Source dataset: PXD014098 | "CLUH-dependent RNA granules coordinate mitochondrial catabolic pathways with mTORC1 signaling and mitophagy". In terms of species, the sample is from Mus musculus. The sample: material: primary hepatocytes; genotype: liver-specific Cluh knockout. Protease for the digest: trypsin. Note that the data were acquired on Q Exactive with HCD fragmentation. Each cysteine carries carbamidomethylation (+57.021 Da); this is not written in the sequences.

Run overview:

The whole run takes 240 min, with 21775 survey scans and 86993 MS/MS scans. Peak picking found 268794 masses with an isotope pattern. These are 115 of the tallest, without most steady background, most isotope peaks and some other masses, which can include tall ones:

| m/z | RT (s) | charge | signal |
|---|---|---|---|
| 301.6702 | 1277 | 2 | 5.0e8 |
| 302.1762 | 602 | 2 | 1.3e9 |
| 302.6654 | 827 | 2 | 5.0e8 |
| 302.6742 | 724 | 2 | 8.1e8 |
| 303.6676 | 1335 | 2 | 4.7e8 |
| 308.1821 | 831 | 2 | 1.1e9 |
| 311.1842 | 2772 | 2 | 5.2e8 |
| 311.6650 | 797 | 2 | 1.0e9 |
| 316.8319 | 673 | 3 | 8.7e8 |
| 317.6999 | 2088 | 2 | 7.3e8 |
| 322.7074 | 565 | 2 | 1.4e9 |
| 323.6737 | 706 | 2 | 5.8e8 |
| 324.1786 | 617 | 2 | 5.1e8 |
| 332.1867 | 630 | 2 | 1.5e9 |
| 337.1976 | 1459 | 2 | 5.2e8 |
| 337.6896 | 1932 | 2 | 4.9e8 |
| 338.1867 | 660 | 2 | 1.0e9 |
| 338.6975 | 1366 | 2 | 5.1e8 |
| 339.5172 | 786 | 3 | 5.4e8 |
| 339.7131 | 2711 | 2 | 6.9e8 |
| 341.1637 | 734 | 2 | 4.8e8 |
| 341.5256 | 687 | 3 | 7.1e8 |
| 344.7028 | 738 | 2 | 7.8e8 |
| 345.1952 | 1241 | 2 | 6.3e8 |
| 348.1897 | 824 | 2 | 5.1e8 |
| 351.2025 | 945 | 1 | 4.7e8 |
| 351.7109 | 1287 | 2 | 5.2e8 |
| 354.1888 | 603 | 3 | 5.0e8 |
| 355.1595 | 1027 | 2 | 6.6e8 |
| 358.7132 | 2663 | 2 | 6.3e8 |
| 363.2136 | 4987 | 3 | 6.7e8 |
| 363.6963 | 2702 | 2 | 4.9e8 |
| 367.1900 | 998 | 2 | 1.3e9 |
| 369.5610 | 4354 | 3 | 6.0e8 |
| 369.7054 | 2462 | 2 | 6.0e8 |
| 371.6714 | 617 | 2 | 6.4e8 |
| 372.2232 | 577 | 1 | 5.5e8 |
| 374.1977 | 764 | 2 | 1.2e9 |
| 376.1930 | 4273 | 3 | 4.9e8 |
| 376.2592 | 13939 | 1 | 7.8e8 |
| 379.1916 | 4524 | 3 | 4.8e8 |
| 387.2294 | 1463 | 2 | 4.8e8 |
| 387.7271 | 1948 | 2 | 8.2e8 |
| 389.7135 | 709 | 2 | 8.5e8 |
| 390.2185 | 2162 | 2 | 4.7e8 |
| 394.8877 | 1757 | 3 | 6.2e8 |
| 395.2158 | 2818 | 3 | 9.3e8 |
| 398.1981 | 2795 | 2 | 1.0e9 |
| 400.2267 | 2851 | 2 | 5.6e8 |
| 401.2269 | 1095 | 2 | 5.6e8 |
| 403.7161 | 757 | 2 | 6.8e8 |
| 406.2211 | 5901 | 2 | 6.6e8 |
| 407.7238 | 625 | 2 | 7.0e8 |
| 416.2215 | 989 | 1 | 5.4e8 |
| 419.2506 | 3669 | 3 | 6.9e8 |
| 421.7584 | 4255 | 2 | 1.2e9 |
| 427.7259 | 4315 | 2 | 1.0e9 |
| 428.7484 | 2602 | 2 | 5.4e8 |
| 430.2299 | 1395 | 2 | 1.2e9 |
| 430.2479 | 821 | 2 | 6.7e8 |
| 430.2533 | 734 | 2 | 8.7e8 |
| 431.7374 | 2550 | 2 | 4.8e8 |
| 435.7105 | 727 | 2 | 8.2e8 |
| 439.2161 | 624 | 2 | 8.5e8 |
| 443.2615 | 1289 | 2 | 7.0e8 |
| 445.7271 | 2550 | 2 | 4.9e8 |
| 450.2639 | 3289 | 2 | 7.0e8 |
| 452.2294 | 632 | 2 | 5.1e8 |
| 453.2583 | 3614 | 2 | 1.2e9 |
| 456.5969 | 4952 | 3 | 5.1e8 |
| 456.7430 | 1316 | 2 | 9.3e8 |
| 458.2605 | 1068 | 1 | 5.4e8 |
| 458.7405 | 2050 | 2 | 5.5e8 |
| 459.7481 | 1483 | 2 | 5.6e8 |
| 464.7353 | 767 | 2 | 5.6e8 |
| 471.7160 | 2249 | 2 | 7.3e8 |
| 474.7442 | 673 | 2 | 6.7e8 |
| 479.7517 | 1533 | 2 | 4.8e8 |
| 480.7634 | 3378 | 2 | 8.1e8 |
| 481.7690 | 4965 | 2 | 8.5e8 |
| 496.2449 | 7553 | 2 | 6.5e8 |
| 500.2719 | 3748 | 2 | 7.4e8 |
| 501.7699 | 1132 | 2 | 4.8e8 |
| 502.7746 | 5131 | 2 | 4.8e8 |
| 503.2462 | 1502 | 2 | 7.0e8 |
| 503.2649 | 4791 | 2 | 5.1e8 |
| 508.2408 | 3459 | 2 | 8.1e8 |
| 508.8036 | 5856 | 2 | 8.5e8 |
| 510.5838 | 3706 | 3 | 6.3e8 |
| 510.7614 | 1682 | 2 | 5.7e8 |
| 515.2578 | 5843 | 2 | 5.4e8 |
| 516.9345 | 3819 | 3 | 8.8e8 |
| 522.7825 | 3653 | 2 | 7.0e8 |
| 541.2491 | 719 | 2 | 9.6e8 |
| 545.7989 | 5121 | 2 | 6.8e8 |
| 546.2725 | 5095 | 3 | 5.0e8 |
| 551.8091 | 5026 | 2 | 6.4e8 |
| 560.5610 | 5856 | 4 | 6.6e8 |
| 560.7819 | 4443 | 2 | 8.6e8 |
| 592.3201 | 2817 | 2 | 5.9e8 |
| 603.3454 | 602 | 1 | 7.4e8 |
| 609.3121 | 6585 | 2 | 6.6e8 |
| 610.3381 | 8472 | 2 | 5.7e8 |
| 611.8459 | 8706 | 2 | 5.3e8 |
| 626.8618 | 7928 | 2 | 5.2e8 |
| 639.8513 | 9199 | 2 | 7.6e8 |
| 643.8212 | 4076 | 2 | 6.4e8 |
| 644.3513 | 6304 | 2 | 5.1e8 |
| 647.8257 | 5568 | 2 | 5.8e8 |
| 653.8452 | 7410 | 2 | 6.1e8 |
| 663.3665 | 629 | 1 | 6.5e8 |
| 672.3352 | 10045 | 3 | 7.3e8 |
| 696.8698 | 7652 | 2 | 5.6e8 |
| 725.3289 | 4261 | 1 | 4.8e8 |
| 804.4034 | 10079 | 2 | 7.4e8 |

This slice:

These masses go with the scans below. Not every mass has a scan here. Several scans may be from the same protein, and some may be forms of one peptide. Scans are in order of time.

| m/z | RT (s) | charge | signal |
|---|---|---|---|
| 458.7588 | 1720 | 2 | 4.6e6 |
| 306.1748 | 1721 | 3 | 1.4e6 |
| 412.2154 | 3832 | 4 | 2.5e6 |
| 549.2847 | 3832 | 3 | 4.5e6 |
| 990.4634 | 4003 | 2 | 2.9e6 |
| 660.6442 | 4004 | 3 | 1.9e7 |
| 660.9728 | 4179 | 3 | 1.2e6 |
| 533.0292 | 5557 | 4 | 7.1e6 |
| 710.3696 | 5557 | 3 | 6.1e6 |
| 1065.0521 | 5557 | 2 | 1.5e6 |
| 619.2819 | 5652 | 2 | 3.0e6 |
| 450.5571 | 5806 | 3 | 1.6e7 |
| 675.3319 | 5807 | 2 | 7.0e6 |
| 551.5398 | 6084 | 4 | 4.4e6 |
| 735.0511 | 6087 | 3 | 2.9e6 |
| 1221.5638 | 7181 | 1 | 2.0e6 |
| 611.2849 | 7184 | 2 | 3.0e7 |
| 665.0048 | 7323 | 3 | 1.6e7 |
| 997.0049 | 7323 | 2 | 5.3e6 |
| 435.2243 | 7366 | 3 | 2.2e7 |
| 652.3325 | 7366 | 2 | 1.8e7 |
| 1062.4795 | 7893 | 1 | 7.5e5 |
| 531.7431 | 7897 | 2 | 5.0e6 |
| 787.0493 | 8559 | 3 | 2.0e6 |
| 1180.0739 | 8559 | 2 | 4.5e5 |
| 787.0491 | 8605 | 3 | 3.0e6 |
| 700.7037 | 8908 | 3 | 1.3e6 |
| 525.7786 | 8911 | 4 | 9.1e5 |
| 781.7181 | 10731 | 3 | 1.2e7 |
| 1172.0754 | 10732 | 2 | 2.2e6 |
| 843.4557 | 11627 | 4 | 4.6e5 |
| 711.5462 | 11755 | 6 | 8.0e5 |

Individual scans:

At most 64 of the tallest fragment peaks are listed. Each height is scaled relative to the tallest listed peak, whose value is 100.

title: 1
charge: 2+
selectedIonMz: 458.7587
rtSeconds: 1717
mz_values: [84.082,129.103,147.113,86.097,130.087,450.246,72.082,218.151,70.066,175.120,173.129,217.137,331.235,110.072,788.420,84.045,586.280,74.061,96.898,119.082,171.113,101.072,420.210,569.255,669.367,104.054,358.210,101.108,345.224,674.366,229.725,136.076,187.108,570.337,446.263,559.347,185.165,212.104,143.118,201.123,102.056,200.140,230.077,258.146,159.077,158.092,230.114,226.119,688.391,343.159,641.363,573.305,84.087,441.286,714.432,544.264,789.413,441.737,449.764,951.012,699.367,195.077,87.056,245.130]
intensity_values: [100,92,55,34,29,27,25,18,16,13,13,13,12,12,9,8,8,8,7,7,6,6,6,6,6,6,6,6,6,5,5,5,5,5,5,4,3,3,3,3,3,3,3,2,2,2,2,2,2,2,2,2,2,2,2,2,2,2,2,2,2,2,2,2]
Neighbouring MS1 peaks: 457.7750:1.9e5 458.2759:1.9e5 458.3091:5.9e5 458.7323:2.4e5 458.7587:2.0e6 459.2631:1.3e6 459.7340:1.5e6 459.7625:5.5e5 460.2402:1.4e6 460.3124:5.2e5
Proposed sequence: KNDIDIAK
Est. probability: 0.85
Other contenders: KNDIDLAK (prob. 0.15)
Peak annotations, assuming the first: y1 at 147.113; y2 at 218.151; y3 at 331.235; y4 at 446.263; y5 at 559.347; y6 at 674.366; y7 at 788.420; b5 at 586.280; b6 at 699.367; y1-H2O at 129.103; y1-NH3 at 130.087; y2-H2O at 200.140; y2-NH3 at 201.123; b2-NH3 at 226.119; b5-NH3 at 569.255; a1 at 101.108; prec-NH3++ at 450.246; immonium K-NH3 at 84.082; immonium L/I at 86.097; immonium N at 87.056

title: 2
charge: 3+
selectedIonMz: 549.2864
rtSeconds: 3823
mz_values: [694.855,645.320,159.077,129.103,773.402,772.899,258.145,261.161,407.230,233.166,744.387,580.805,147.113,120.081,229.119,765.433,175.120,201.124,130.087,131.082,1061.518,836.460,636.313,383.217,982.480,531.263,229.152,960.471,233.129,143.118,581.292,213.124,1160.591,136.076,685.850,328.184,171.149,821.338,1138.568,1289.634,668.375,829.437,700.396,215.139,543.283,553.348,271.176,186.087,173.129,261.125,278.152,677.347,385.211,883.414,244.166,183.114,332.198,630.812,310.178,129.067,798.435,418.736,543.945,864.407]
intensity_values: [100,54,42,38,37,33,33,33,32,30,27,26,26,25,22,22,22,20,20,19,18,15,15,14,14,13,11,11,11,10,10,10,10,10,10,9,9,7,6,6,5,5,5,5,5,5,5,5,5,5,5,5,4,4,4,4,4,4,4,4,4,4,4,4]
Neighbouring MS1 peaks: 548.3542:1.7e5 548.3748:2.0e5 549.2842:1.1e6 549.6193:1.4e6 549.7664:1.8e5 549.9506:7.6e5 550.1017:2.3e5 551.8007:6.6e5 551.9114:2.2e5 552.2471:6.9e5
Proposed sequence: TGVVEVTMERHPYK
Est. probability: 0.99
Peak annotations: y1 at 147.113; y2 at 310.178; y3 at 407.230; y5 at 700.396; y6 at 829.437; y7 at 960.471; y8 at 1061.518; y8++ at 531.263; y9 at 1160.591; y9++ at 580.805; y10 at 1289.634; y10++ at 645.320; y11++ at 694.855; y12++ at 744.387; y13++ at 772.899; b2 at 159.077; b3 at 258.145; y1-H2O at 129.103; y1-NH3 at 130.087; y10-H2O++ at 636.313; y11-H2O++ at 685.850; a2 at 131.082; prec-H2O+++ at 543.283; int. VT-CO at 173.129; int. VT-H2O at 183.114; int. VT at 201.124; int. VE at 229.119; int. PY-CO at 233.129; int. PY at 261.125; int. GVVE at 385.211; immonium Y at 136.076; y13++ M+1 at 773.402

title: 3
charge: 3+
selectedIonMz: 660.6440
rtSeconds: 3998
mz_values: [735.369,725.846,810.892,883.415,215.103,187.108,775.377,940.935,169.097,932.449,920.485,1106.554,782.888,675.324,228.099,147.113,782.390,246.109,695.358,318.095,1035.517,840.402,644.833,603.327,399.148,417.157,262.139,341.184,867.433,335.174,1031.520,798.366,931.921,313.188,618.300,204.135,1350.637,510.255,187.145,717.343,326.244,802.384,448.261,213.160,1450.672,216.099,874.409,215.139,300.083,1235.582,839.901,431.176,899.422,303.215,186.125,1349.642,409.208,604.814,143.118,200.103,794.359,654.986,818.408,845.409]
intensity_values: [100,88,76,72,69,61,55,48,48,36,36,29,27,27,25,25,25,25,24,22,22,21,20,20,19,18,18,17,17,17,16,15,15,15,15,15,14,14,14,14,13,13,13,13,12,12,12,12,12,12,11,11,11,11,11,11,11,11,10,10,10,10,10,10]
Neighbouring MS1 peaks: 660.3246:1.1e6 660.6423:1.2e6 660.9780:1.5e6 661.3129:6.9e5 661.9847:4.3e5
Proposed sequence: VDSDITNEADGKPQTFDK
Est. probability: 0.99
Peak annotations: y1 at 147.113; y2 at 262.139; y3 at 409.208; y4 at 510.255; y6 at 735.369; y8 at 920.485; y9 at 1035.517; y10 at 1106.554; y11 at 1235.582; y11++ at 618.300; y12 at 1349.642; y12++ at 675.324; y13 at 1450.672; y13++ at 725.846; y14++ at 782.390; y15++ at 839.901; y16++ at 883.415; y17++ at 940.935; b2 at 215.103; b4 at 417.157; y6-H2O at 717.343; y16-H2O++ at 874.409; y17-H2O++ at 931.921; b4-H2O at 399.148; a2 at 187.108; int. GK at 186.125; int. IT-CO at 187.145; int. IT at 215.139; int. TN at 216.099; int. DSD-H2O at 300.083; int. DSD at 318.095; int. DSDI at 431.176; y14++ M+1 at 782.888; y15++ M+1 at 840.402; y12 M+1 at 1350.637

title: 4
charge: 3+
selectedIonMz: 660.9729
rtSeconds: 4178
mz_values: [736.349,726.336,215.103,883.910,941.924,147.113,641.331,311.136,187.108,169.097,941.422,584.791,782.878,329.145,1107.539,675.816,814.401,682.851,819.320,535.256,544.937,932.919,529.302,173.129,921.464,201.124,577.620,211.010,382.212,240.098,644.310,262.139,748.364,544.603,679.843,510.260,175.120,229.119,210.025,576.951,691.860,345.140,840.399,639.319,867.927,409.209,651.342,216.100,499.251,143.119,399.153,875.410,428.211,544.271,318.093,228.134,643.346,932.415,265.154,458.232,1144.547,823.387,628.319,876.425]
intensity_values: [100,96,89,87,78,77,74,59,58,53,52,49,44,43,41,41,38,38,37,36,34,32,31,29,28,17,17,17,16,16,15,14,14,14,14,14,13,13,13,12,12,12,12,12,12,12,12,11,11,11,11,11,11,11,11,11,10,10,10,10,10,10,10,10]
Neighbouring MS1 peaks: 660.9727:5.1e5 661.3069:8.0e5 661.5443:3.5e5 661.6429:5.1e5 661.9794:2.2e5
Compared with scan 3, this peptide measures about 0.99 Da heavier. Shared peaks include scan 3's b2, y1, y2, y3 and y4. Moved by the same mass, divided by the ion's charge: that scan's y6 to 736.349, y8 to 921.464, y10 to 1107.539, y12++ to 675.816, y13++ to 726.336.
Proposed sequence: VDSDITNEADGKPQ[+0.9840]TFDK
Est. probability: 0.98
Peak annotations: y1 at 147.113; y2 at 262.139; y3 at 409.209; y4 at 510.260; y6 at 736.349; y8 at 921.464; y10 at 1107.539; y12++ at 675.816; y13++ at 726.336; y14++ at 782.878; y15++ at 840.399; y16++ at 883.910; y17++ at 941.422; b2 at 215.103; y16-NH3++ at 875.410; y17-H2O++ at 932.415; y17-NH3++ at 932.919; b4-H2O at 399.153; a2 at 187.108; int. DI-CO at 201.124; int. TN at 216.100; int. DI at 229.119; int. DSD at 318.093; int. TNE at 345.140; y17++ M+1 at 941.924

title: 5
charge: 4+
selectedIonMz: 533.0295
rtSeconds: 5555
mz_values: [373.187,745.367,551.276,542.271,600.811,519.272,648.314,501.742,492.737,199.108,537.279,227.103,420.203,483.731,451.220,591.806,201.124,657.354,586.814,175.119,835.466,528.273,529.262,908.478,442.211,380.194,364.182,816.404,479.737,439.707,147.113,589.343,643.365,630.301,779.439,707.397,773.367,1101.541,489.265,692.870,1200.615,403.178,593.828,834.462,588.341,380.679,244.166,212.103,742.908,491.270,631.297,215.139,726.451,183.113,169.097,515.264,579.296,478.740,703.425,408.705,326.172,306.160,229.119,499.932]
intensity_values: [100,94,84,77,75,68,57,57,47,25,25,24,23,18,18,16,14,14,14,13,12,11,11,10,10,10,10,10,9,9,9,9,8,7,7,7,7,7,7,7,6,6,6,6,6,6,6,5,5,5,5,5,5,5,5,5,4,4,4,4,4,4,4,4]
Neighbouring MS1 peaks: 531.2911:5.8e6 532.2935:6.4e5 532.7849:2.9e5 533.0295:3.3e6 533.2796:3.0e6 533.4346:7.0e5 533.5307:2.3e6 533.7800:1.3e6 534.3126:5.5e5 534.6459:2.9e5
Proposed sequence: ELHAQGHQTVVLAPEVNMR
Est. probability: 0.99
Peak annotations: y1 at 175.119; y2 at 306.160; y3 at 420.203; y4 at 519.272; y5 at 648.314; y6 at 745.367; y6++ at 373.187; y7 at 816.404; y7++ at 408.705; b3 at 380.194; b7 at 773.367; b8++ at 451.220; b9++ at 501.742; b10 at 1101.541; b10++ at 551.276; b11 at 1200.615; b11++ at 600.811; b12++ at 657.354; b13++ at 692.870; y3-NH3 at 403.178; y5-H2O at 630.301; y6-H2O++ at 364.182; b8-H2O++ at 442.211; b9-H2O++ at 492.737; b10-H2O++ at 542.271; b11-H2O++ at 591.806; a2 at 215.139; int. AP at 169.097; int. TV-H2O at 183.113; int. PE-CO at 199.108; int. TV at 201.124; int. PE at 227.103; int. EV at 229.119; int. PEV at 326.172

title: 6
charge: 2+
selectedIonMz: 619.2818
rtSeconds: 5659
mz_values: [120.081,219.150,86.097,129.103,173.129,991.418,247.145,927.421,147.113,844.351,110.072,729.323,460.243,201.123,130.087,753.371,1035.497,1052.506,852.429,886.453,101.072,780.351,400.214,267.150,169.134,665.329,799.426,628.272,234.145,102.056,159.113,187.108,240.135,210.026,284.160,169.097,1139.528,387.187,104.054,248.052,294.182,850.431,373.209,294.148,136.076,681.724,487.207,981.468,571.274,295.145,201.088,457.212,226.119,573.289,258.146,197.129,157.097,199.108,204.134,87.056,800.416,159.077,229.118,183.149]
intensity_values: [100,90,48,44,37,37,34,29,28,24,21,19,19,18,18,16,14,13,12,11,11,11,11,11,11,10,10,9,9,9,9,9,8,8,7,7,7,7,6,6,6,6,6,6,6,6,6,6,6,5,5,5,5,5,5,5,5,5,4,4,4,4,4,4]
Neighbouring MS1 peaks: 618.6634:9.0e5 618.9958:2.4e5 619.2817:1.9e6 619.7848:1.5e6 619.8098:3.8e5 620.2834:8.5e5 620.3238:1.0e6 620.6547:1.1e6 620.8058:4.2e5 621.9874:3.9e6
Proposed sequence: VFFDTGNYM[+15.9949]K
Est. probability: 0.99
Peak annotations: y1 at 147.113; y2 at 294.148; y3 at 457.212; y5 at 628.272; y6 at 729.323; y7 at 844.351; y8 at 991.418; b2 at 247.145; y1-H2O at 129.103; y1-NH3 at 130.087; y6-CH4SO at 665.329; y7-CH4SO at 780.351; y8-CH4SO at 927.421; y8-H2O++ at 487.207; a2 at 219.150; int. TG at 159.077; int. FF-CO at 267.150; int. FF at 295.145; immonium N at 87.056; immonium M at 104.054; immonium F at 120.081; immonium Y at 136.076

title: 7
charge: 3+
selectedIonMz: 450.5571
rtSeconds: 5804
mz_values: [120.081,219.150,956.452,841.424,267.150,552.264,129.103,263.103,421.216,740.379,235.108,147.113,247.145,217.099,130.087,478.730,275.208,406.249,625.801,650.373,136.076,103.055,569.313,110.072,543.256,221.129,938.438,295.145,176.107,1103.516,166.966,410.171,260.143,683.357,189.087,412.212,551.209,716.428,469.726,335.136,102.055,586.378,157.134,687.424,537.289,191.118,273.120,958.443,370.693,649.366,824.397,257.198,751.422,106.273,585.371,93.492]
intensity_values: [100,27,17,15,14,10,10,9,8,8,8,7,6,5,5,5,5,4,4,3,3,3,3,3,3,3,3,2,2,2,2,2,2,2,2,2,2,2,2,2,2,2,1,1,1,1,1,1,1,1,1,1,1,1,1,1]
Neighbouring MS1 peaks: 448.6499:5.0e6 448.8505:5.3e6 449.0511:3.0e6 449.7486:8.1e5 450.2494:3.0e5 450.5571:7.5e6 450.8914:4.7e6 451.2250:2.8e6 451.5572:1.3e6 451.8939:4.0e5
Compared with scan 6, this peptide measures about 112.10 Da heavier. The peaks in common include scan 6's b2 and y1. Moved by the same mass: that scan's y2 to 406.249 (y3 here), y3 to 569.313 (y4 here), y5 to 740.379 (y6 here), y6 to 841.424 (y7 here), y7 to 956.452 (y8 here).
Proposed sequence: VFFDTGNYMKK
Est. probability: 0.99
Peak annotations: y1 at 147.113; y2 at 275.208; y3 at 406.249; y4 at 569.313; y5 at 683.357; y6 at 740.379; y6++ at 370.693; y7 at 841.424; y7++ at 421.216; y8 at 956.452; y8++ at 478.730; y9 at 1103.516; y9++ at 552.264; y10++ at 625.801; b2 at 247.145; y1-H2O at 129.103; y1-NH3 at 130.087; y2-H2O at 257.198; y7-NH3 at 824.397; y7-H2O++ at 412.212; y8-H2O at 938.438; y8-H2O++ at 469.726; y9-H2O++ at 543.256; a2 at 219.150; int. FD-CO at 235.108; int. MK at 260.143; int. FD at 263.103; int. FF-CO at 267.150; int. TGN at 273.120; int. FF at 295.145; int. GNY at 335.136; int. FFD at 410.171; immonium F at 120.081; immonium Y at 136.076

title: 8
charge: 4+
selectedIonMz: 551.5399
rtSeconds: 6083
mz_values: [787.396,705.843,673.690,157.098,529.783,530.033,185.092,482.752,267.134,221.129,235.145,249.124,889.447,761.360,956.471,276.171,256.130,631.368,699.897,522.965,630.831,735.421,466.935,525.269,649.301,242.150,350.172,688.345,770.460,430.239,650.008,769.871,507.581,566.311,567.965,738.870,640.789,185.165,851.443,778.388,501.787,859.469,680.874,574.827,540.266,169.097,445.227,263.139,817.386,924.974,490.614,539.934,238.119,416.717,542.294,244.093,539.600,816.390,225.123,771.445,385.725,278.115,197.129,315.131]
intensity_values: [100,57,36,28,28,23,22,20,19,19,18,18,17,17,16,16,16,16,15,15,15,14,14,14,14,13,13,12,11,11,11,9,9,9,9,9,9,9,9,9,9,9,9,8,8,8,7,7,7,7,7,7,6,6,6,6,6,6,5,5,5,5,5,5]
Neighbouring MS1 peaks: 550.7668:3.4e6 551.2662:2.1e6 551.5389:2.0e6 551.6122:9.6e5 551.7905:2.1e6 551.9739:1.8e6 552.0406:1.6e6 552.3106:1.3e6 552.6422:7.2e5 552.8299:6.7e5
Proposed sequence: SPAVFKPTDEETIQERLSR
Est. probability: 0.99
Peak annotations: y8++ at 501.787; y9++ at 566.311; y10++ at 630.831; y11++ at 688.345; y12++ at 738.870; y13++ at 787.396; y13+++ at 525.269; y14++ at 851.443; y14+++ at 567.965; y15++ at 924.974; y16+++ at 650.008; y17+++ at 673.690; y18++++ at 529.783; b2 at 185.092; b3 at 256.130; y13-H2O++ at 778.388; b3-H2O at 238.119; a2 at 157.098; y18++++ M+1 at 530.033

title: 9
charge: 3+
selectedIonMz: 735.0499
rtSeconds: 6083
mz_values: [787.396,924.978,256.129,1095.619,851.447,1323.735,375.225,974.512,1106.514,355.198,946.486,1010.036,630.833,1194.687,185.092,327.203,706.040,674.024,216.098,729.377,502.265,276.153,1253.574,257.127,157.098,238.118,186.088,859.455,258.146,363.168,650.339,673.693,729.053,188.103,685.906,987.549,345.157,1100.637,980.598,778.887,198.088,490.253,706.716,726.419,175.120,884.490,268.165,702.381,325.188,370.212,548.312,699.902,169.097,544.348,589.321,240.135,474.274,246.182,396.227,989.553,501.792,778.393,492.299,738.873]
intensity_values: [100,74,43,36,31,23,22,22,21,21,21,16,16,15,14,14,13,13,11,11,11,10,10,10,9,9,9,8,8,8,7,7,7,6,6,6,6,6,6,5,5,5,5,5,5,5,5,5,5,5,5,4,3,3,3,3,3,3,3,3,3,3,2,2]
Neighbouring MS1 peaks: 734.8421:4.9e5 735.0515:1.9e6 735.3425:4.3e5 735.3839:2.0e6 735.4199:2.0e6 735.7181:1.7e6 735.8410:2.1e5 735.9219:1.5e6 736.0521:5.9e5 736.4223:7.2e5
The same neutral mass as scan 8, at another charge and at about the same time. The peaks in common include that scan's b3, y8++, y10++, y12++, y13++, y14++, y15++ and y17+++.
Proposed sequence: SPAVFKPTDEETIQERLSR
Est. probability: 0.99
Peak annotations: y1 at 175.120; y8++ at 501.792; y10++ at 630.833; y12++ at 738.873; y13++ at 787.396; y14++ at 851.447; y15++ at 924.978; y16++ at 974.512; y17++ at 1010.036; y17+++ at 673.693; y18+++ at 706.040; b2 at 185.092; b3 at 256.129; b4 at 355.198; b5 at 502.265; y7-NH3 at 884.490; y13-H2O++ at 778.393; y13-NH3++ at 778.887; b3-H2O at 238.118; a2 at 157.098; a4 at 327.203; a5 at 474.274; prec-H2O+++ at 729.053; prec-NH3+++ at 729.377; int. PA at 169.097; int. PAV at 268.165; y17+++ M+1 at 674.024
Probably co-isolated: ANALLIREVDVEK (2+, m/z 735.42): b2 at 186.088; b3 at 257.127; b4 at 370.212; y3 at 375.225; y4 at 490.253; y5 at 589.321; b9 at 980.598; y8 at 987.549; b10 at 1095.619; y9 at 1100.637; b11 at 1194.687; b12 at 1323.735

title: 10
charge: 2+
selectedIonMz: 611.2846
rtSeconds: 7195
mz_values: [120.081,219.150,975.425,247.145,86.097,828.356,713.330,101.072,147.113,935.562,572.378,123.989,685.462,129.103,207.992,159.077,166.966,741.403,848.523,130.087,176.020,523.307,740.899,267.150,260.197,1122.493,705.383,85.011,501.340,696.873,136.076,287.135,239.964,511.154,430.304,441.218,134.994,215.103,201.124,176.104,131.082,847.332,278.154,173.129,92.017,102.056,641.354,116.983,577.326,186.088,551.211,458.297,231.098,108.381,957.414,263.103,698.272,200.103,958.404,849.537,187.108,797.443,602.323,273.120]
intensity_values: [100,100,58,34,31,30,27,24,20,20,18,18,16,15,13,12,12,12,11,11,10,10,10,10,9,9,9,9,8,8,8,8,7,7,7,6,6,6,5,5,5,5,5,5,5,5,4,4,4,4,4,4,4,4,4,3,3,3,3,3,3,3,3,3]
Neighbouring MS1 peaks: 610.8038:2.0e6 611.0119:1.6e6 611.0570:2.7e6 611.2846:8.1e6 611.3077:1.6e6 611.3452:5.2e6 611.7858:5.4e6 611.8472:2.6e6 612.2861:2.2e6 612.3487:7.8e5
Against scan 6, this peptide measures about 15.99 Da lighter. The peaks in common include that scan's b2 and y1. Moved by the same mass: that scan's y2 to 278.154, y3 to 441.218, y6 to 713.330, y7 to 828.356, y8 to 975.425.
Proposed sequence: VFFDTGNYMK
Est. probability: 0.99
Peak annotations: y1 at 147.113; y2 at 278.154; y3 at 441.218; y6 at 713.330; y7 at 828.356; y8 at 975.425; y9 at 1122.493; b2 at 247.145; y1-H2O at 129.103; y1-NH3 at 130.087; y8-H2O at 957.414; y8-NH3 at 958.404; a2 at 219.150; int. FD at 263.103; int. TGN at 273.120; immonium F at 120.081; immonium Y at 136.076
Probably co-isolated: TGQSYLAAGLLK (2+, m/z 611.35): b2 at 159.077; y2 at 260.197; b3 at 287.135; y4 at 430.304; y5 at 501.340; y6 at 572.378; y7 at 685.462; y8 at 848.523; y9 at 935.562

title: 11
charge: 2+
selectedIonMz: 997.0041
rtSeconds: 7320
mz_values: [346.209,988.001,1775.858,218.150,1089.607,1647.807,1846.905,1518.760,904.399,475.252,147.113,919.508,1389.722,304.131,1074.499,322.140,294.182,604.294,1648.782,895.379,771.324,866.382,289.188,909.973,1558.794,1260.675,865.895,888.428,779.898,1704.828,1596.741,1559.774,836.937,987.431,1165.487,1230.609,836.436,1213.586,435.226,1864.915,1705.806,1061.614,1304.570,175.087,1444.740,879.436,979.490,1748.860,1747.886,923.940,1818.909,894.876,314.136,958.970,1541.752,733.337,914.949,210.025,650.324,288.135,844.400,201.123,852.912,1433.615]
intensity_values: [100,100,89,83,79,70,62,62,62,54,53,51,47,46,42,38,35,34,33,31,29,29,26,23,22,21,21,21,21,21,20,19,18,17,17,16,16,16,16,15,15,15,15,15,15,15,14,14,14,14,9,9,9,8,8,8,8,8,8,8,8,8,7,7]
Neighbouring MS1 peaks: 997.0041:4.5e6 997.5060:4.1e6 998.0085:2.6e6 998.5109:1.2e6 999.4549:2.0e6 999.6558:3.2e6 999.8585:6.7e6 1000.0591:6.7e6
Proposed sequence: SSFINTLRGIGNEEEGAAK
Est. probability: 0.99
Peak annotations: y1 at 147.113; y2 at 218.150; y3 at 289.188; y4 at 346.209; y5 at 475.252; y6 at 604.294; y7 at 733.337; y9 at 904.399; y11 at 1074.499; y12 at 1230.609; y14 at 1444.740; y15 at 1558.794; y15++ at 779.898; y16++ at 836.436; y17++ at 909.973; b3 at 322.140; b4 at 435.226; b6 at 650.324; b8 at 919.508; b10 at 1089.607; b12 at 1260.675; b13 at 1389.722; b14 at 1518.760; b15 at 1647.807; b16 at 1704.828; b16++ at 852.912; b17 at 1775.858; b17++ at 888.428; b18 at 1846.905; b18++ at 923.940; y2-NH3 at 201.123; y12-NH3 at 1213.586; y15-NH3 at 1541.752; b3-H2O at 304.131; b16-NH3++ at 844.400; b17-H2O++ at 879.436; b18-H2O++ at 914.949; a10 at 1061.614; a18 at 1818.909; prec-H2O++ at 988.001; y16++ M+1 at 836.937

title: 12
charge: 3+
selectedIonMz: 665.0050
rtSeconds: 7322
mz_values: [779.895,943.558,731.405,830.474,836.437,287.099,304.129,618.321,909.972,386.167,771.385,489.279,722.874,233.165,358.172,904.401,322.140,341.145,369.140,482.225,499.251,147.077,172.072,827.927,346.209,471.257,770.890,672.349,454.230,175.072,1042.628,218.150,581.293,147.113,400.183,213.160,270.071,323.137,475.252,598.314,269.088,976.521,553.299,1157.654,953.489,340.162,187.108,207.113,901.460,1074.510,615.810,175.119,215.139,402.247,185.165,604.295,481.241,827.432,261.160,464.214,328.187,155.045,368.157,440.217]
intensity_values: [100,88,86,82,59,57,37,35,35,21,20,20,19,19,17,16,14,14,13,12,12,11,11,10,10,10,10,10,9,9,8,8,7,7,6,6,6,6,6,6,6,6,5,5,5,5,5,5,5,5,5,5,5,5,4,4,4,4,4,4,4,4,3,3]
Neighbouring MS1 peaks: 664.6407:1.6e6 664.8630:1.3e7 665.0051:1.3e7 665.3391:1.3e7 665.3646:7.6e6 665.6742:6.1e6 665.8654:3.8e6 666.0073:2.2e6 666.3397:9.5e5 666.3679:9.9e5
Same neutral mass as scan 11, at another charge and at about the same time. Recurring here: scan 11's y4, y5, y6, y9, y11, y15++, y16++ and y17++.
Proposed sequence: SSFINTLRGIGNEEEGAAK
Est. probability: 0.99
Peak annotations: y1 at 147.113; y2 at 218.150; y4 at 346.209; y5 at 475.252; y6 at 604.295; y9 at 904.401; y11 at 1074.510; y12++ at 615.810; y13++ at 672.349; y14++ at 722.874; y15++ at 779.895; y16++ at 836.437; y17++ at 909.972; y18++ at 953.489; b2 at 175.072; b3 at 322.140; b9 at 976.521; y15-H2O++ at 770.890; y15-NH3++ at 771.385; y16-H2O++ at 827.432; y16-NH3++ at 827.927; y17-NH3++ at 901.460; b3-H2O at 304.129; a2 at 147.077; int. GN at 172.072; int. TL at 215.139; int. FI-CO at 233.165; int. FI at 261.160

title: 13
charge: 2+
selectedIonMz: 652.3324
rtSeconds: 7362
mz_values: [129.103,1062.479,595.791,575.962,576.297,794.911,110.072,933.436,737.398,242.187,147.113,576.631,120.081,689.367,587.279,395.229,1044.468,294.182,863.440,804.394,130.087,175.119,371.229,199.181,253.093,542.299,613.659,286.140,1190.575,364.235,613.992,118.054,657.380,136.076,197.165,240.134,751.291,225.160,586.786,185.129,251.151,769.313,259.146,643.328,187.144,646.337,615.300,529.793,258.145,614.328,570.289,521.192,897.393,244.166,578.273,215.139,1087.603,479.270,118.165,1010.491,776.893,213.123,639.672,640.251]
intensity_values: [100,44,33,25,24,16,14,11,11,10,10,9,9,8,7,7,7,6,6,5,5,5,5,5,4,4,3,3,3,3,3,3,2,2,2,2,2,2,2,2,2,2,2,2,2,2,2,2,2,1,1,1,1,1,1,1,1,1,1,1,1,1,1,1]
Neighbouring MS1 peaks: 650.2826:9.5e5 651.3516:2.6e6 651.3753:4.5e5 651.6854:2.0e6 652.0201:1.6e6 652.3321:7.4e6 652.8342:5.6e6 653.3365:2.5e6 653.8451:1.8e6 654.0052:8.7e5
Proposed sequence: IKEEDFFTFK
Est. probability: 0.99
Peak annotations: y1 at 147.113; y2 at 294.182; y3 at 395.229; y4 at 542.299; y5 at 689.367; y6 at 804.394; y7 at 933.436; y8 at 1062.479; y9 at 1190.575; y9++ at 595.791; b2 at 242.187; b3 at 371.229; b5 at 615.300; b8 at 1010.491; y1-H2O at 129.103; y1-NH3 at 130.087; y8-H2O at 1044.468; y9-H2O++ at 586.786; y9-NH3++ at 587.279; b2-NH3 at 225.160; prec-H2O++ at 643.328; int. EEDF at 521.192; immonium F at 120.081

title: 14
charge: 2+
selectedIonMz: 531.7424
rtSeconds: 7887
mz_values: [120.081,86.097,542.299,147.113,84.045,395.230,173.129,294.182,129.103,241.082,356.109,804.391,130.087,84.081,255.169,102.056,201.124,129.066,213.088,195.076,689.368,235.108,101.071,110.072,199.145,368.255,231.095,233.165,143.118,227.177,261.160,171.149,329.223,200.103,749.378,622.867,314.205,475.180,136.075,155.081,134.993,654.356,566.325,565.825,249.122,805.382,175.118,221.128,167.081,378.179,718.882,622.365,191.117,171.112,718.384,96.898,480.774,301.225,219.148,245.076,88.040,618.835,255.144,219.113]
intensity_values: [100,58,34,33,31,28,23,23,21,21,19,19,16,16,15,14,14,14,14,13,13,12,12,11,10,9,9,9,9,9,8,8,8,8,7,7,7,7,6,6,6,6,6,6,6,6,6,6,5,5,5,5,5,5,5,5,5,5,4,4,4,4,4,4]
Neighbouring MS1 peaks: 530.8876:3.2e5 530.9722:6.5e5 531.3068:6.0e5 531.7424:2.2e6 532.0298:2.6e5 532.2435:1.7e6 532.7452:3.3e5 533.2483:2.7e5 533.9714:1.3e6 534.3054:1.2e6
Relative to scan 13, the neutral mass is about 241.18 Da lighter. Recurring here: that scan's y1, y2, y3, y4, y5 and y6.
Proposed sequence: EEDFFTFK
Est. probability: 0.99
Peak annotations: y1 at 147.113; y2 at 294.182; y3 at 395.230; y4 at 542.299; y5 at 689.368; y6 at 804.391; y1-H2O at 129.103; y1-NH3 at 130.087; b2-H2O at 241.082; b3-H2O at 356.109; a1 at 102.056; immonium E-H2O at 84.045; immonium K-NH3 at 84.081; immonium D at 88.040; immonium F at 120.081

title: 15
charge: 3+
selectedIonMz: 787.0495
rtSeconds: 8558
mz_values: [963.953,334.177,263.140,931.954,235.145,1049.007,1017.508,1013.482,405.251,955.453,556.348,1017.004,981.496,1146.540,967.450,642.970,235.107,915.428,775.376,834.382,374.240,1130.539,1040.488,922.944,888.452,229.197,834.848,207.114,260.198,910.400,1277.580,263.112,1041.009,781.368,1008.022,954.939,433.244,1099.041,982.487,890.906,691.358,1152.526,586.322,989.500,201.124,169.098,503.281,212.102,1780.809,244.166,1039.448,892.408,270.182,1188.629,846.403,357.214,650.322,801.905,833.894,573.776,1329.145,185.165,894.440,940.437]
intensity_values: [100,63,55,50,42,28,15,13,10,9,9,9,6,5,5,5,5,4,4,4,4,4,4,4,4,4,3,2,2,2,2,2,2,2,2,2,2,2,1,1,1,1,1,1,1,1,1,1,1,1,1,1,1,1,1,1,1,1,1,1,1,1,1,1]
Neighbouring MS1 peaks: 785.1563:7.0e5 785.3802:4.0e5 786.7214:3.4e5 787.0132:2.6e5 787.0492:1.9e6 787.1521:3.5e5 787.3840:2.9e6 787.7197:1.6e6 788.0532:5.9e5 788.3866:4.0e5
Proposed sequence: VYAVPYTRQELEEMM[+15.9949]ENLK
Est. probability: 0.85
Other contenders: VYAVPYTRQELEEM[+15.9949]MENLK (prob. 0.10)
Peak annotations, assuming the first: y2 at 260.198; y3 at 374.240; y4 at 503.281; y5 at 650.322; y6 at 781.368; y7 at 910.400; y8 at 1039.448; y9 at 1152.526; y13++ at 833.894; y14++ at 915.428; y15++ at 963.953; y16++ at 1013.482; y17++ at 1049.007; y18++ at 1130.539; b2 at 263.140; b3 at 334.177; b4 at 433.244; y3-NH3 at 357.214; y5-CH4SO at 586.322; y15-CH4SO++ at 931.954; y15-H2O++ at 954.939; y15-NH3++ at 955.453; y17-CH4SO++ at 1017.004; y17-NH3++ at 1040.488; b14-H2O++ at 846.403; a2 at 235.145; a4 at 405.251; int. YA-CO at 207.114; int. YA at 235.107; int. PYTRQE at 775.376; y17-CH4SO++ M+1 at 1017.508

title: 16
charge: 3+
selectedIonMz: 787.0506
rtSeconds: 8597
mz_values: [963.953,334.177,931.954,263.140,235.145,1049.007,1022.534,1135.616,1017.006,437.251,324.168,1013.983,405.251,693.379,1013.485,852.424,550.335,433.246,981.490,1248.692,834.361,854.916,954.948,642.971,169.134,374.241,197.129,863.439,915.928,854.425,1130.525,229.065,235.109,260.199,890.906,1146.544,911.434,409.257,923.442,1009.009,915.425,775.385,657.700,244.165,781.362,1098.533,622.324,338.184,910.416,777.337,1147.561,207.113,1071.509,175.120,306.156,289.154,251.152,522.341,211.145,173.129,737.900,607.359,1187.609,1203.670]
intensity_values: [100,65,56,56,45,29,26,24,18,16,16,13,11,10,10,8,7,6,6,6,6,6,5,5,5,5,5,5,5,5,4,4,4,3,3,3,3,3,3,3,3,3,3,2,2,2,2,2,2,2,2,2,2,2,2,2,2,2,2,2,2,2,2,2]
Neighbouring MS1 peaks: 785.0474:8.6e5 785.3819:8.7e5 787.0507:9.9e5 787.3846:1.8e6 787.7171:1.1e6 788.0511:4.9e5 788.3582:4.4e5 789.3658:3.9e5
Same precursor as scan 15. A modification may sit on another residue here, which would move the fragments between the two sites. Recurring here: that scan's b4, y2, y3, y6, y14++, y15++, y16++ and y17++.
Proposed sequence: VYAVPYTRQELEEM[+15.9949]MENLK
Est. probability: 0.55
Other contenders: VYAVPYTRQELEEMM[+15.9949]ENLK (prob. 0.45)
Peak annotations, assuming the first: y2 at 260.199; y3 at 374.241; y6 at 781.362; y14++ at 915.425; y15++ at 963.953; y16++ at 1013.485; y17++ at 1049.007; b2 at 263.140; b3 at 334.177; b4 at 433.246; y15-CH4SO++ at 931.954; y15-H2O++ at 954.948; y16-CH4SO++ at 981.490; y17-CH4SO++ at 1017.006; a2 at 235.145; a4 at 405.251; int. VP-CO at 169.134; int. VP at 197.129; int. YA-CO at 207.113; int. YA at 235.109; y14++ M+1 at 915.928; y16++ M+1 at 1013.983

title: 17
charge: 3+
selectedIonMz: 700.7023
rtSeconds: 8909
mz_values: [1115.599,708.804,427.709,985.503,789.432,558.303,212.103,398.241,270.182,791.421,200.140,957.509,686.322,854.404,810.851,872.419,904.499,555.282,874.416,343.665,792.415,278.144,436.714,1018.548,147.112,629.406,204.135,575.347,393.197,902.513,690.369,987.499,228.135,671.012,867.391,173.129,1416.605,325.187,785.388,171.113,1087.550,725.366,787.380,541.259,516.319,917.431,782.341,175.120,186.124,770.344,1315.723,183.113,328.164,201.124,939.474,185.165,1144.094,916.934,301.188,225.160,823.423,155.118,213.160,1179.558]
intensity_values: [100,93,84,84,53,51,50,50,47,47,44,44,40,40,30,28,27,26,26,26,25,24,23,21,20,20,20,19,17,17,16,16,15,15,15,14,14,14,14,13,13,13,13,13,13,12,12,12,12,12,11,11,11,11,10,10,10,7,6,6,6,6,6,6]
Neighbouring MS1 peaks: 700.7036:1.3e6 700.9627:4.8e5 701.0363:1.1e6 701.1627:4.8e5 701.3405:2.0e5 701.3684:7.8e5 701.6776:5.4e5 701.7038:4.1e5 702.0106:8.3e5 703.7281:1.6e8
Proposed sequence: RHNFMVSLPNITDSVIEK
Est. probability: 0.99
Peak annotations: y1 at 147.112; y5 at 575.347; y6 at 690.369; y7 at 791.421; y8 at 904.499; y9 at 1018.548; y10 at 1115.599; y10++ at 558.303; y12 at 1315.723; b4 at 555.282; b4++ at 278.144; b5 at 686.322; b5++ at 343.665; b6 at 785.388; b6++ at 393.197; b7 at 872.419; b7++ at 436.714; b8 at 985.503; b7-H2O at 854.404; b7-H2O++ at 427.709; b10-NH3 at 1179.558; a8 at 957.509; int. SL-CO at 173.129; int. SL-H2O at 183.113; int. VI-CO at 185.165; int. NI-CO at 200.140; int. SL at 201.124; int. PN at 212.103; int. VI at 213.160; int. NI at 228.135; int. LPN at 325.187

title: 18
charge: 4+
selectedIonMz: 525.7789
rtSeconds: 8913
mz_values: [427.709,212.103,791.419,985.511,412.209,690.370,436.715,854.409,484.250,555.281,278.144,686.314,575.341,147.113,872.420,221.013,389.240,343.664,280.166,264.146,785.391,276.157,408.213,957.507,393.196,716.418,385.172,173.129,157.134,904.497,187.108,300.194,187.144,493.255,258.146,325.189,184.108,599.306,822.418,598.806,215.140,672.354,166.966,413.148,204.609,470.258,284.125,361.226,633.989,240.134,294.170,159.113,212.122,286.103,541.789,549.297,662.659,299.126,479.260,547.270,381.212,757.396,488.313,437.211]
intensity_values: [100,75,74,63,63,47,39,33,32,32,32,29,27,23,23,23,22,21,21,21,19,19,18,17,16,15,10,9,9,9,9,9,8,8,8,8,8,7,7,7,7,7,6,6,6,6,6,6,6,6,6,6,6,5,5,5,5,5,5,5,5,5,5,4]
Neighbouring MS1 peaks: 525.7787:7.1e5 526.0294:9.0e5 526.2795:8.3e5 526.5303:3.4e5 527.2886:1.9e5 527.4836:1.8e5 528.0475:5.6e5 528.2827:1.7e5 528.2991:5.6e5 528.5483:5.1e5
The same neutral mass as scan 17, at another charge and at about the same time. Recurring here: scan 17's b7, b7++, b8, y1, y5, y6, y7 and y8.
Proposed sequence: RHNFMVSLPNITDSVIEK
Est. probability: 0.99
Peak annotations: y1 at 147.113; y2 at 276.157; y3 at 389.240; y4 at 488.313; y5 at 575.341; y6 at 690.370; y7 at 791.419; y8 at 904.497; b2 at 294.170; b3 at 408.213; b3++ at 204.609; b4 at 555.281; b4++ at 278.144; b5 at 686.314; b5++ at 343.664; b6 at 785.391; b6++ at 393.196; b7 at 872.420; b7++ at 436.715; b8 at 985.511; b8++ at 493.255; b9++ at 541.789; b10++ at 598.806; y2-H2O at 258.146; y6-H2O at 672.354; y10-H2O++ at 549.297; b7-H2O at 854.409; b7-H2O++ at 427.709; b8-H2O++ at 484.250; a6 at 757.396; a8 at 957.507; int. VS-CO at 159.113; int. PN-CO at 184.108; int. VS at 187.108; int. IT-CO at 187.144; int. PN at 212.103; int. IT at 215.140; int. VSL at 300.194; int. LPN at 325.189; b10++ M+1 at 599.306

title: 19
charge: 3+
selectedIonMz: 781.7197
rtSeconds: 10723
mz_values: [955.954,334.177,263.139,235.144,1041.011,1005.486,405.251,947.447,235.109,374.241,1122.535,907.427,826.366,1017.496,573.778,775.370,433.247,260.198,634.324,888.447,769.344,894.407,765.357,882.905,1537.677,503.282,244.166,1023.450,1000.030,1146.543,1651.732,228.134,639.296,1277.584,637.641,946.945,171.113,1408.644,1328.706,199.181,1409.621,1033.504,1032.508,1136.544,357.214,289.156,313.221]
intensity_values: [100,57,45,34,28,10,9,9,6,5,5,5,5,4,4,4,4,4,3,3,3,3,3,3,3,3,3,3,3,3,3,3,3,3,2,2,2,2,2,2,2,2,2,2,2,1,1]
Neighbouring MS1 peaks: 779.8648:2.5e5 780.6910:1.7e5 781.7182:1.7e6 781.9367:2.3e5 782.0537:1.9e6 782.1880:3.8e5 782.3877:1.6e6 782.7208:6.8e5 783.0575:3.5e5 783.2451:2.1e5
Compared with scan 15, the neutral mass is about 15.99 Da lighter. Shared peaks include that scan's b2, b3, b4, y2, y3 and y4. Moved by the same mass, divided by the ion's charge: that scan's y5 to 634.324, y7 to 894.407, y8 to 1023.450, y9 to 1136.544, y14++ to 907.427.
Proposed sequence: VYAVPYTRQELEEMMENLK
Est. probability: 0.99
Peak annotations: y2 at 260.198; y3 at 374.241; y4 at 503.282; y5 at 634.324; y6 at 765.357; y7 at 894.407; y8 at 1023.450; y9 at 1136.544; y12++ at 775.370; y14++ at 907.427; y15++ at 955.954; y16++ at 1005.486; y17++ at 1041.011; y18++ at 1122.535; b2 at 263.139; b3 at 334.177; b4 at 433.247; y3-NH3 at 357.214; y15-H2O++ at 946.945; y15-NH3++ at 947.447; a2 at 235.144; a4 at 405.251; int. AV at 171.113; int. NL at 228.134; int. YA at 235.109

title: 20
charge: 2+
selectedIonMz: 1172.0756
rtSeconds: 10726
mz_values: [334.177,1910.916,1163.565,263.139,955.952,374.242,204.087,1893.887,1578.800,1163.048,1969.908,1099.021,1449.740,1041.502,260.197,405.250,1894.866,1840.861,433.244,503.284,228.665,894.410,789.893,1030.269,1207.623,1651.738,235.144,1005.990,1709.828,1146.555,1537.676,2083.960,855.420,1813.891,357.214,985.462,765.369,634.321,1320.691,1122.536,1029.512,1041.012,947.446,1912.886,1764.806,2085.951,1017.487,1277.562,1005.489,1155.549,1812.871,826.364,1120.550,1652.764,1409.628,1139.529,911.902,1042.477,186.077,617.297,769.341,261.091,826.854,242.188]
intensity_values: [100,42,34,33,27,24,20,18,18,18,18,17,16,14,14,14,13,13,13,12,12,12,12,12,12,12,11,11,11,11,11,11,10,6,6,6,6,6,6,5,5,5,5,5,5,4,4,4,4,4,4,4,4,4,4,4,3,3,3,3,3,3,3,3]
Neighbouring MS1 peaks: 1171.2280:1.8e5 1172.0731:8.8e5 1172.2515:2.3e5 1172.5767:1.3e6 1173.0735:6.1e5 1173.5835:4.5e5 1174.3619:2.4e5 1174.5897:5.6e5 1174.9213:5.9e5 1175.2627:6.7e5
Same neutral mass as scan 19, at another charge and at about the same time. Shared peaks include that scan's y4, y5, y6, y7, y15++, y16++, y17++ and y18++.
Proposed sequence: VYAVPYTRQELEEMMENLK
Est. probability: 0.99
Peak annotations: y2 at 260.197; y3 at 374.242; y4 at 503.284; y5 at 634.321; y6 at 765.369; y7 at 894.410; y15 at 1910.916; y15++ at 955.952; y16++ at 1005.489; y17++ at 1041.012; y18++ at 1122.536; b2 at 263.139; b3 at 334.177; b4 at 433.244; b10 at 1207.623; b11 at 1320.691; b12 at 1449.740; b13 at 1578.800; b13++ at 789.893; b14 at 1709.828; b14++ at 855.420; b15 at 1840.861; b16 at 1969.908; b16++ at 985.462; b17 at 2083.960; b17++ at 1042.477; b18++ at 1099.021; y2-H2O at 242.188; y3-NH3 at 357.214; y5-NH3 at 617.297; y15-NH3 at 1893.887; y15-NH3++ at 947.446; a2 at 235.144; a4 at 405.250; a15 at 1812.871; prec-H2O++ at 1163.048; prec-NH3++ at 1163.565; int. EM at 261.091

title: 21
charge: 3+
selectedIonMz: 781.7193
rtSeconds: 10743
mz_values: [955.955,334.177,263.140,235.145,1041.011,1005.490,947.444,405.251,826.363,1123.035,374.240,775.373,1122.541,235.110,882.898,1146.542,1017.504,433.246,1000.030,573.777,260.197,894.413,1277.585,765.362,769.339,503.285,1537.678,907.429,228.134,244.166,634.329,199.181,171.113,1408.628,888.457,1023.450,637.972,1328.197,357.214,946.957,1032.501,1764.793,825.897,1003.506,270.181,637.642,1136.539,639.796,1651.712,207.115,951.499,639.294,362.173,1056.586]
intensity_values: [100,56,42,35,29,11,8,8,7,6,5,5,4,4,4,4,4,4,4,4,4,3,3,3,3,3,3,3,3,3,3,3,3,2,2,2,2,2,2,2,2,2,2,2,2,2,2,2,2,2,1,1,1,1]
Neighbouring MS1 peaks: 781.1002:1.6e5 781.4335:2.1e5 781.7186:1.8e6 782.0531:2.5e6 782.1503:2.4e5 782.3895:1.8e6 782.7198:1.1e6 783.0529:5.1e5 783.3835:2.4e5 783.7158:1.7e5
Same neutral mass as scan 20, in a different charge state and at about the same time. Shared peaks include scan 20's y4, y5, y6, y7, y15++, y16++, y17++ and y18++.
Proposed sequence: VYAVPYTRQELEEMMENLK
Est. probability: 0.99
Peak annotations: y2 at 260.197; y3 at 374.240; y4 at 503.285; y5 at 634.329; y6 at 765.362; y7 at 894.413; y8 at 1023.450; y9 at 1136.539; y12++ at 775.373; y13++ at 825.897; y14++ at 907.429; y15++ at 955.955; y16++ at 1005.490; y17++ at 1041.011; y18++ at 1122.541; b2 at 263.140; b3 at 334.177; b4 at 433.246; y3-NH3 at 357.214; y15-H2O++ at 946.957; y15-NH3++ at 947.444; y17-NH3++ at 1032.501; a2 at 235.145; a4 at 405.251; int. AV at 171.113; int. YA-CO at 207.115; int. NL at 228.134; int. YA at 235.110; int. PYT at 362.173; y18++ M+1 at 1123.035

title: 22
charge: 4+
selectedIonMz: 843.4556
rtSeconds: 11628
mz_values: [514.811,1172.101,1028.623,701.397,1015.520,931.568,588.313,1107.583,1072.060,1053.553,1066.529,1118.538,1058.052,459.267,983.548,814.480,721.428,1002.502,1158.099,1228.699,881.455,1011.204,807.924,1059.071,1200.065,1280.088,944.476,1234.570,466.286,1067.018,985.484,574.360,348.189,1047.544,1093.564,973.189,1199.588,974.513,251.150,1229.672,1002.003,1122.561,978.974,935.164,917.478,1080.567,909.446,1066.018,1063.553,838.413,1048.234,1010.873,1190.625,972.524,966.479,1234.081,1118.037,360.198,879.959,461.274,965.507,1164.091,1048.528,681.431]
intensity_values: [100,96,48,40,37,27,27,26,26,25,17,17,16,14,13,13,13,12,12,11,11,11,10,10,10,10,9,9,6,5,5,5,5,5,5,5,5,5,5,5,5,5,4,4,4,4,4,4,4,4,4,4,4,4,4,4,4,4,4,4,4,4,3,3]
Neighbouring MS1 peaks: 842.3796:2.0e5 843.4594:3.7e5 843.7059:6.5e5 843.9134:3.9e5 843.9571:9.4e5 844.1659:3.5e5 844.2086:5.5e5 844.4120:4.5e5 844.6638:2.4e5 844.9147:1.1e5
Proposed sequence: VLQDIRLNCVNTFRENGIAEPPIFLLSNK
Est. probability: 0.85
Peak annotations: y3 at 348.189; y4 at 461.274; y5 at 574.360; y6 at 721.428; y8 at 931.568; y8++ at 466.286; y9 at 1028.623; y9++ at 514.811; y11 at 1228.699; y19++ at 1080.567; y25+++ at 972.524; y26+++ at 1010.873; y27+++ at 1053.553; b17++ at 1015.520; b18++ at 1072.060; b19++ at 1107.583; b20++ at 1172.101; b18-NH3++ at 1063.553; y26+++ M+1 at 1011.204

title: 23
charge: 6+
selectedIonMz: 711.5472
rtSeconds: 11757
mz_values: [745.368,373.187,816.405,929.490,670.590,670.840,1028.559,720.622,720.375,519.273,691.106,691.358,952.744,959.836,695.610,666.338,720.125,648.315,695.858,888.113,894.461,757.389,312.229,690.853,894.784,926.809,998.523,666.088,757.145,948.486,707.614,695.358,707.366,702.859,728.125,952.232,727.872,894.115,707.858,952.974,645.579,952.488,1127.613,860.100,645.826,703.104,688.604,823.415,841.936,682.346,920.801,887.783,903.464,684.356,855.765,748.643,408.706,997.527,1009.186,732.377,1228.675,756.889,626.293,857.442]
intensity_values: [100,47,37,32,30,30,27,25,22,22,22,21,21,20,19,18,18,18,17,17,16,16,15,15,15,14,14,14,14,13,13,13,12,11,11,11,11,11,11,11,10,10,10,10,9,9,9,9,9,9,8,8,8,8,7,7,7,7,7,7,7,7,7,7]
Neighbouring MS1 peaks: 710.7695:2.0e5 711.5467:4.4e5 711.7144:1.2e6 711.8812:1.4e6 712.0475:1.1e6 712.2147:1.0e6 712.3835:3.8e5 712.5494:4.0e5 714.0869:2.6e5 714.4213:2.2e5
Compared with scan 5, the neutral mass is about 2135.15 Da heavier. Recurring here: scan 5's y4, y5, y6, y6++, y7 and y7++.
Proposed sequence: VLVFPVGGSHWLSMRDVVRELHAQGHQTVVLAPEVNMR
Est. probability: 0.60
Peak annotations: y4 at 519.273; y5 at 648.315; y6 at 745.368; y6++ at 373.187; y7 at 816.405; y7++ at 408.706; y8 at 929.490; y9 at 1028.559; y11 at 1228.675; b3 at 312.229

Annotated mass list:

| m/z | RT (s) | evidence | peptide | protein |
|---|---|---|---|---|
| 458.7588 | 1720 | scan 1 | KNDIDIAK | Iigp1 |
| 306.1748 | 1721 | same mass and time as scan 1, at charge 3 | KNDIDIAK | Iigp1 |
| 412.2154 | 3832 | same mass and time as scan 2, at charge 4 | TGVVEVTMERHPYK | Iigp1 |
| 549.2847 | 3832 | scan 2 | TGVVEVTMERHPYK | Iigp1 |
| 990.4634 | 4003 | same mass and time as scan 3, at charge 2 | VDSDITNEADGKPQTFDK | Iigp1 |
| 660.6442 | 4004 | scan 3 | VDSDITNEADGKPQTFDK | Iigp1 |
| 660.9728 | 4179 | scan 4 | VDSDITNEADGKPQ[+0.9840]TFDK | Iigp1 |
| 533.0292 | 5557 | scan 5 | ELHAQGHQTVVLAPEVNMR | Ugt1a5 |
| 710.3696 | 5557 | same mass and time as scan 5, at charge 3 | ELHAQGHQTVVLAPEVNMR | Ugt1a5 |
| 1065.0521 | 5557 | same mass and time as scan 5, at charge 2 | ELHAQGHQTVVLAPEVNMR | Ugt1a5 |
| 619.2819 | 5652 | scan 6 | VFFDTGNYM[+15.9949]K | Ugt1a5 |
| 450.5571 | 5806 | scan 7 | VFFDTGNYMKK | Ugt1a5 |
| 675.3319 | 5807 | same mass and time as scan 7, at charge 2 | VFFDTGNYMKK | Ugt1a5 |
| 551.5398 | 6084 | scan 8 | SPAVFKPTDEETIQERLSR | Iigp1 |
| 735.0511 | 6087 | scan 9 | SPAVFKPTDEETIQERLSR | Iigp1 |
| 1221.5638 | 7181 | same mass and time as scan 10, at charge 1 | VFFDTGNYMK | Ugt1a5 |
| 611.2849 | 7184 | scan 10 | VFFDTGNYMK | Ugt1a5 |
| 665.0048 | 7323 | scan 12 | SSFINTLRGIGNEEEGAAK | Iigp1 |
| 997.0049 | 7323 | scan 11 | SSFINTLRGIGNEEEGAAK | Iigp1 |
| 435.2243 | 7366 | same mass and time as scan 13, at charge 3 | IKEEDFFTFK | Ugt1a5 |
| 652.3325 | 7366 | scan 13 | IKEEDFFTFK | Ugt1a5 |
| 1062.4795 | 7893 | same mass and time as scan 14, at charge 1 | EEDFFTFK | Ugt1a5 |
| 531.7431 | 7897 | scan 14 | EEDFFTFK | Ugt1a5 |
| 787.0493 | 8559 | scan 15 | VYAVPYTRQELEEMM[+15.9949]ENLK (site uncertain) | Ugt1a5 |
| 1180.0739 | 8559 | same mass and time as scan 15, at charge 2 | VYAVPYTRQELEEMM[+15.9949]ENLK (site uncertain) | Ugt1a5 |
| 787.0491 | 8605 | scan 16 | VYAVPYTRQELEEM[+15.9949]MENLK (site uncertain) | Ugt1a5 |
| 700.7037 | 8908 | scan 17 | RHNFMVSLPNITDSVIEK | Iigp1 |
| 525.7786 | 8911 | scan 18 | RHNFMVSLPNITDSVIEK | Iigp1 |
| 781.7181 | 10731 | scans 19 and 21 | VYAVPYTRQELEEMMENLK | Ugt1a5 |
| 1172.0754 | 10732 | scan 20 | VYAVPYTRQELEEMMENLK | Ugt1a5 |
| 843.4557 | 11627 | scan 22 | VLQDIRLNCVNTFRENGIAEPPIFLLSNK | Iigp1 |
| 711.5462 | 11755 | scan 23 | VLVFPVGGSHWLSMRDVVRELHAQGHQTVVLAPEVNMR (uncertain) | Ugt1a5, if the peptide is right |

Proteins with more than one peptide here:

- Scans 1, 2, 3, 4, 8, 9, 11, 12, 17, 18 and 22: 7 peptides of Interferon-inducible GTPase 1 (Iigp1, Q9QZ85). These scans cover residues 83-115, 162-169, 185-202, 205-233, 256-273 and 347-365 of its 413 residues.
- Scans 5, 6, 7, 10, 13, 14, 15, 16, 19, 20 and 21: 6 peptides of UDP-glucuronosyltransferase (Ugt1a5, B2RT14). These scans cover residues 46-104 of its 529 residues. Scan 23 may belong here too.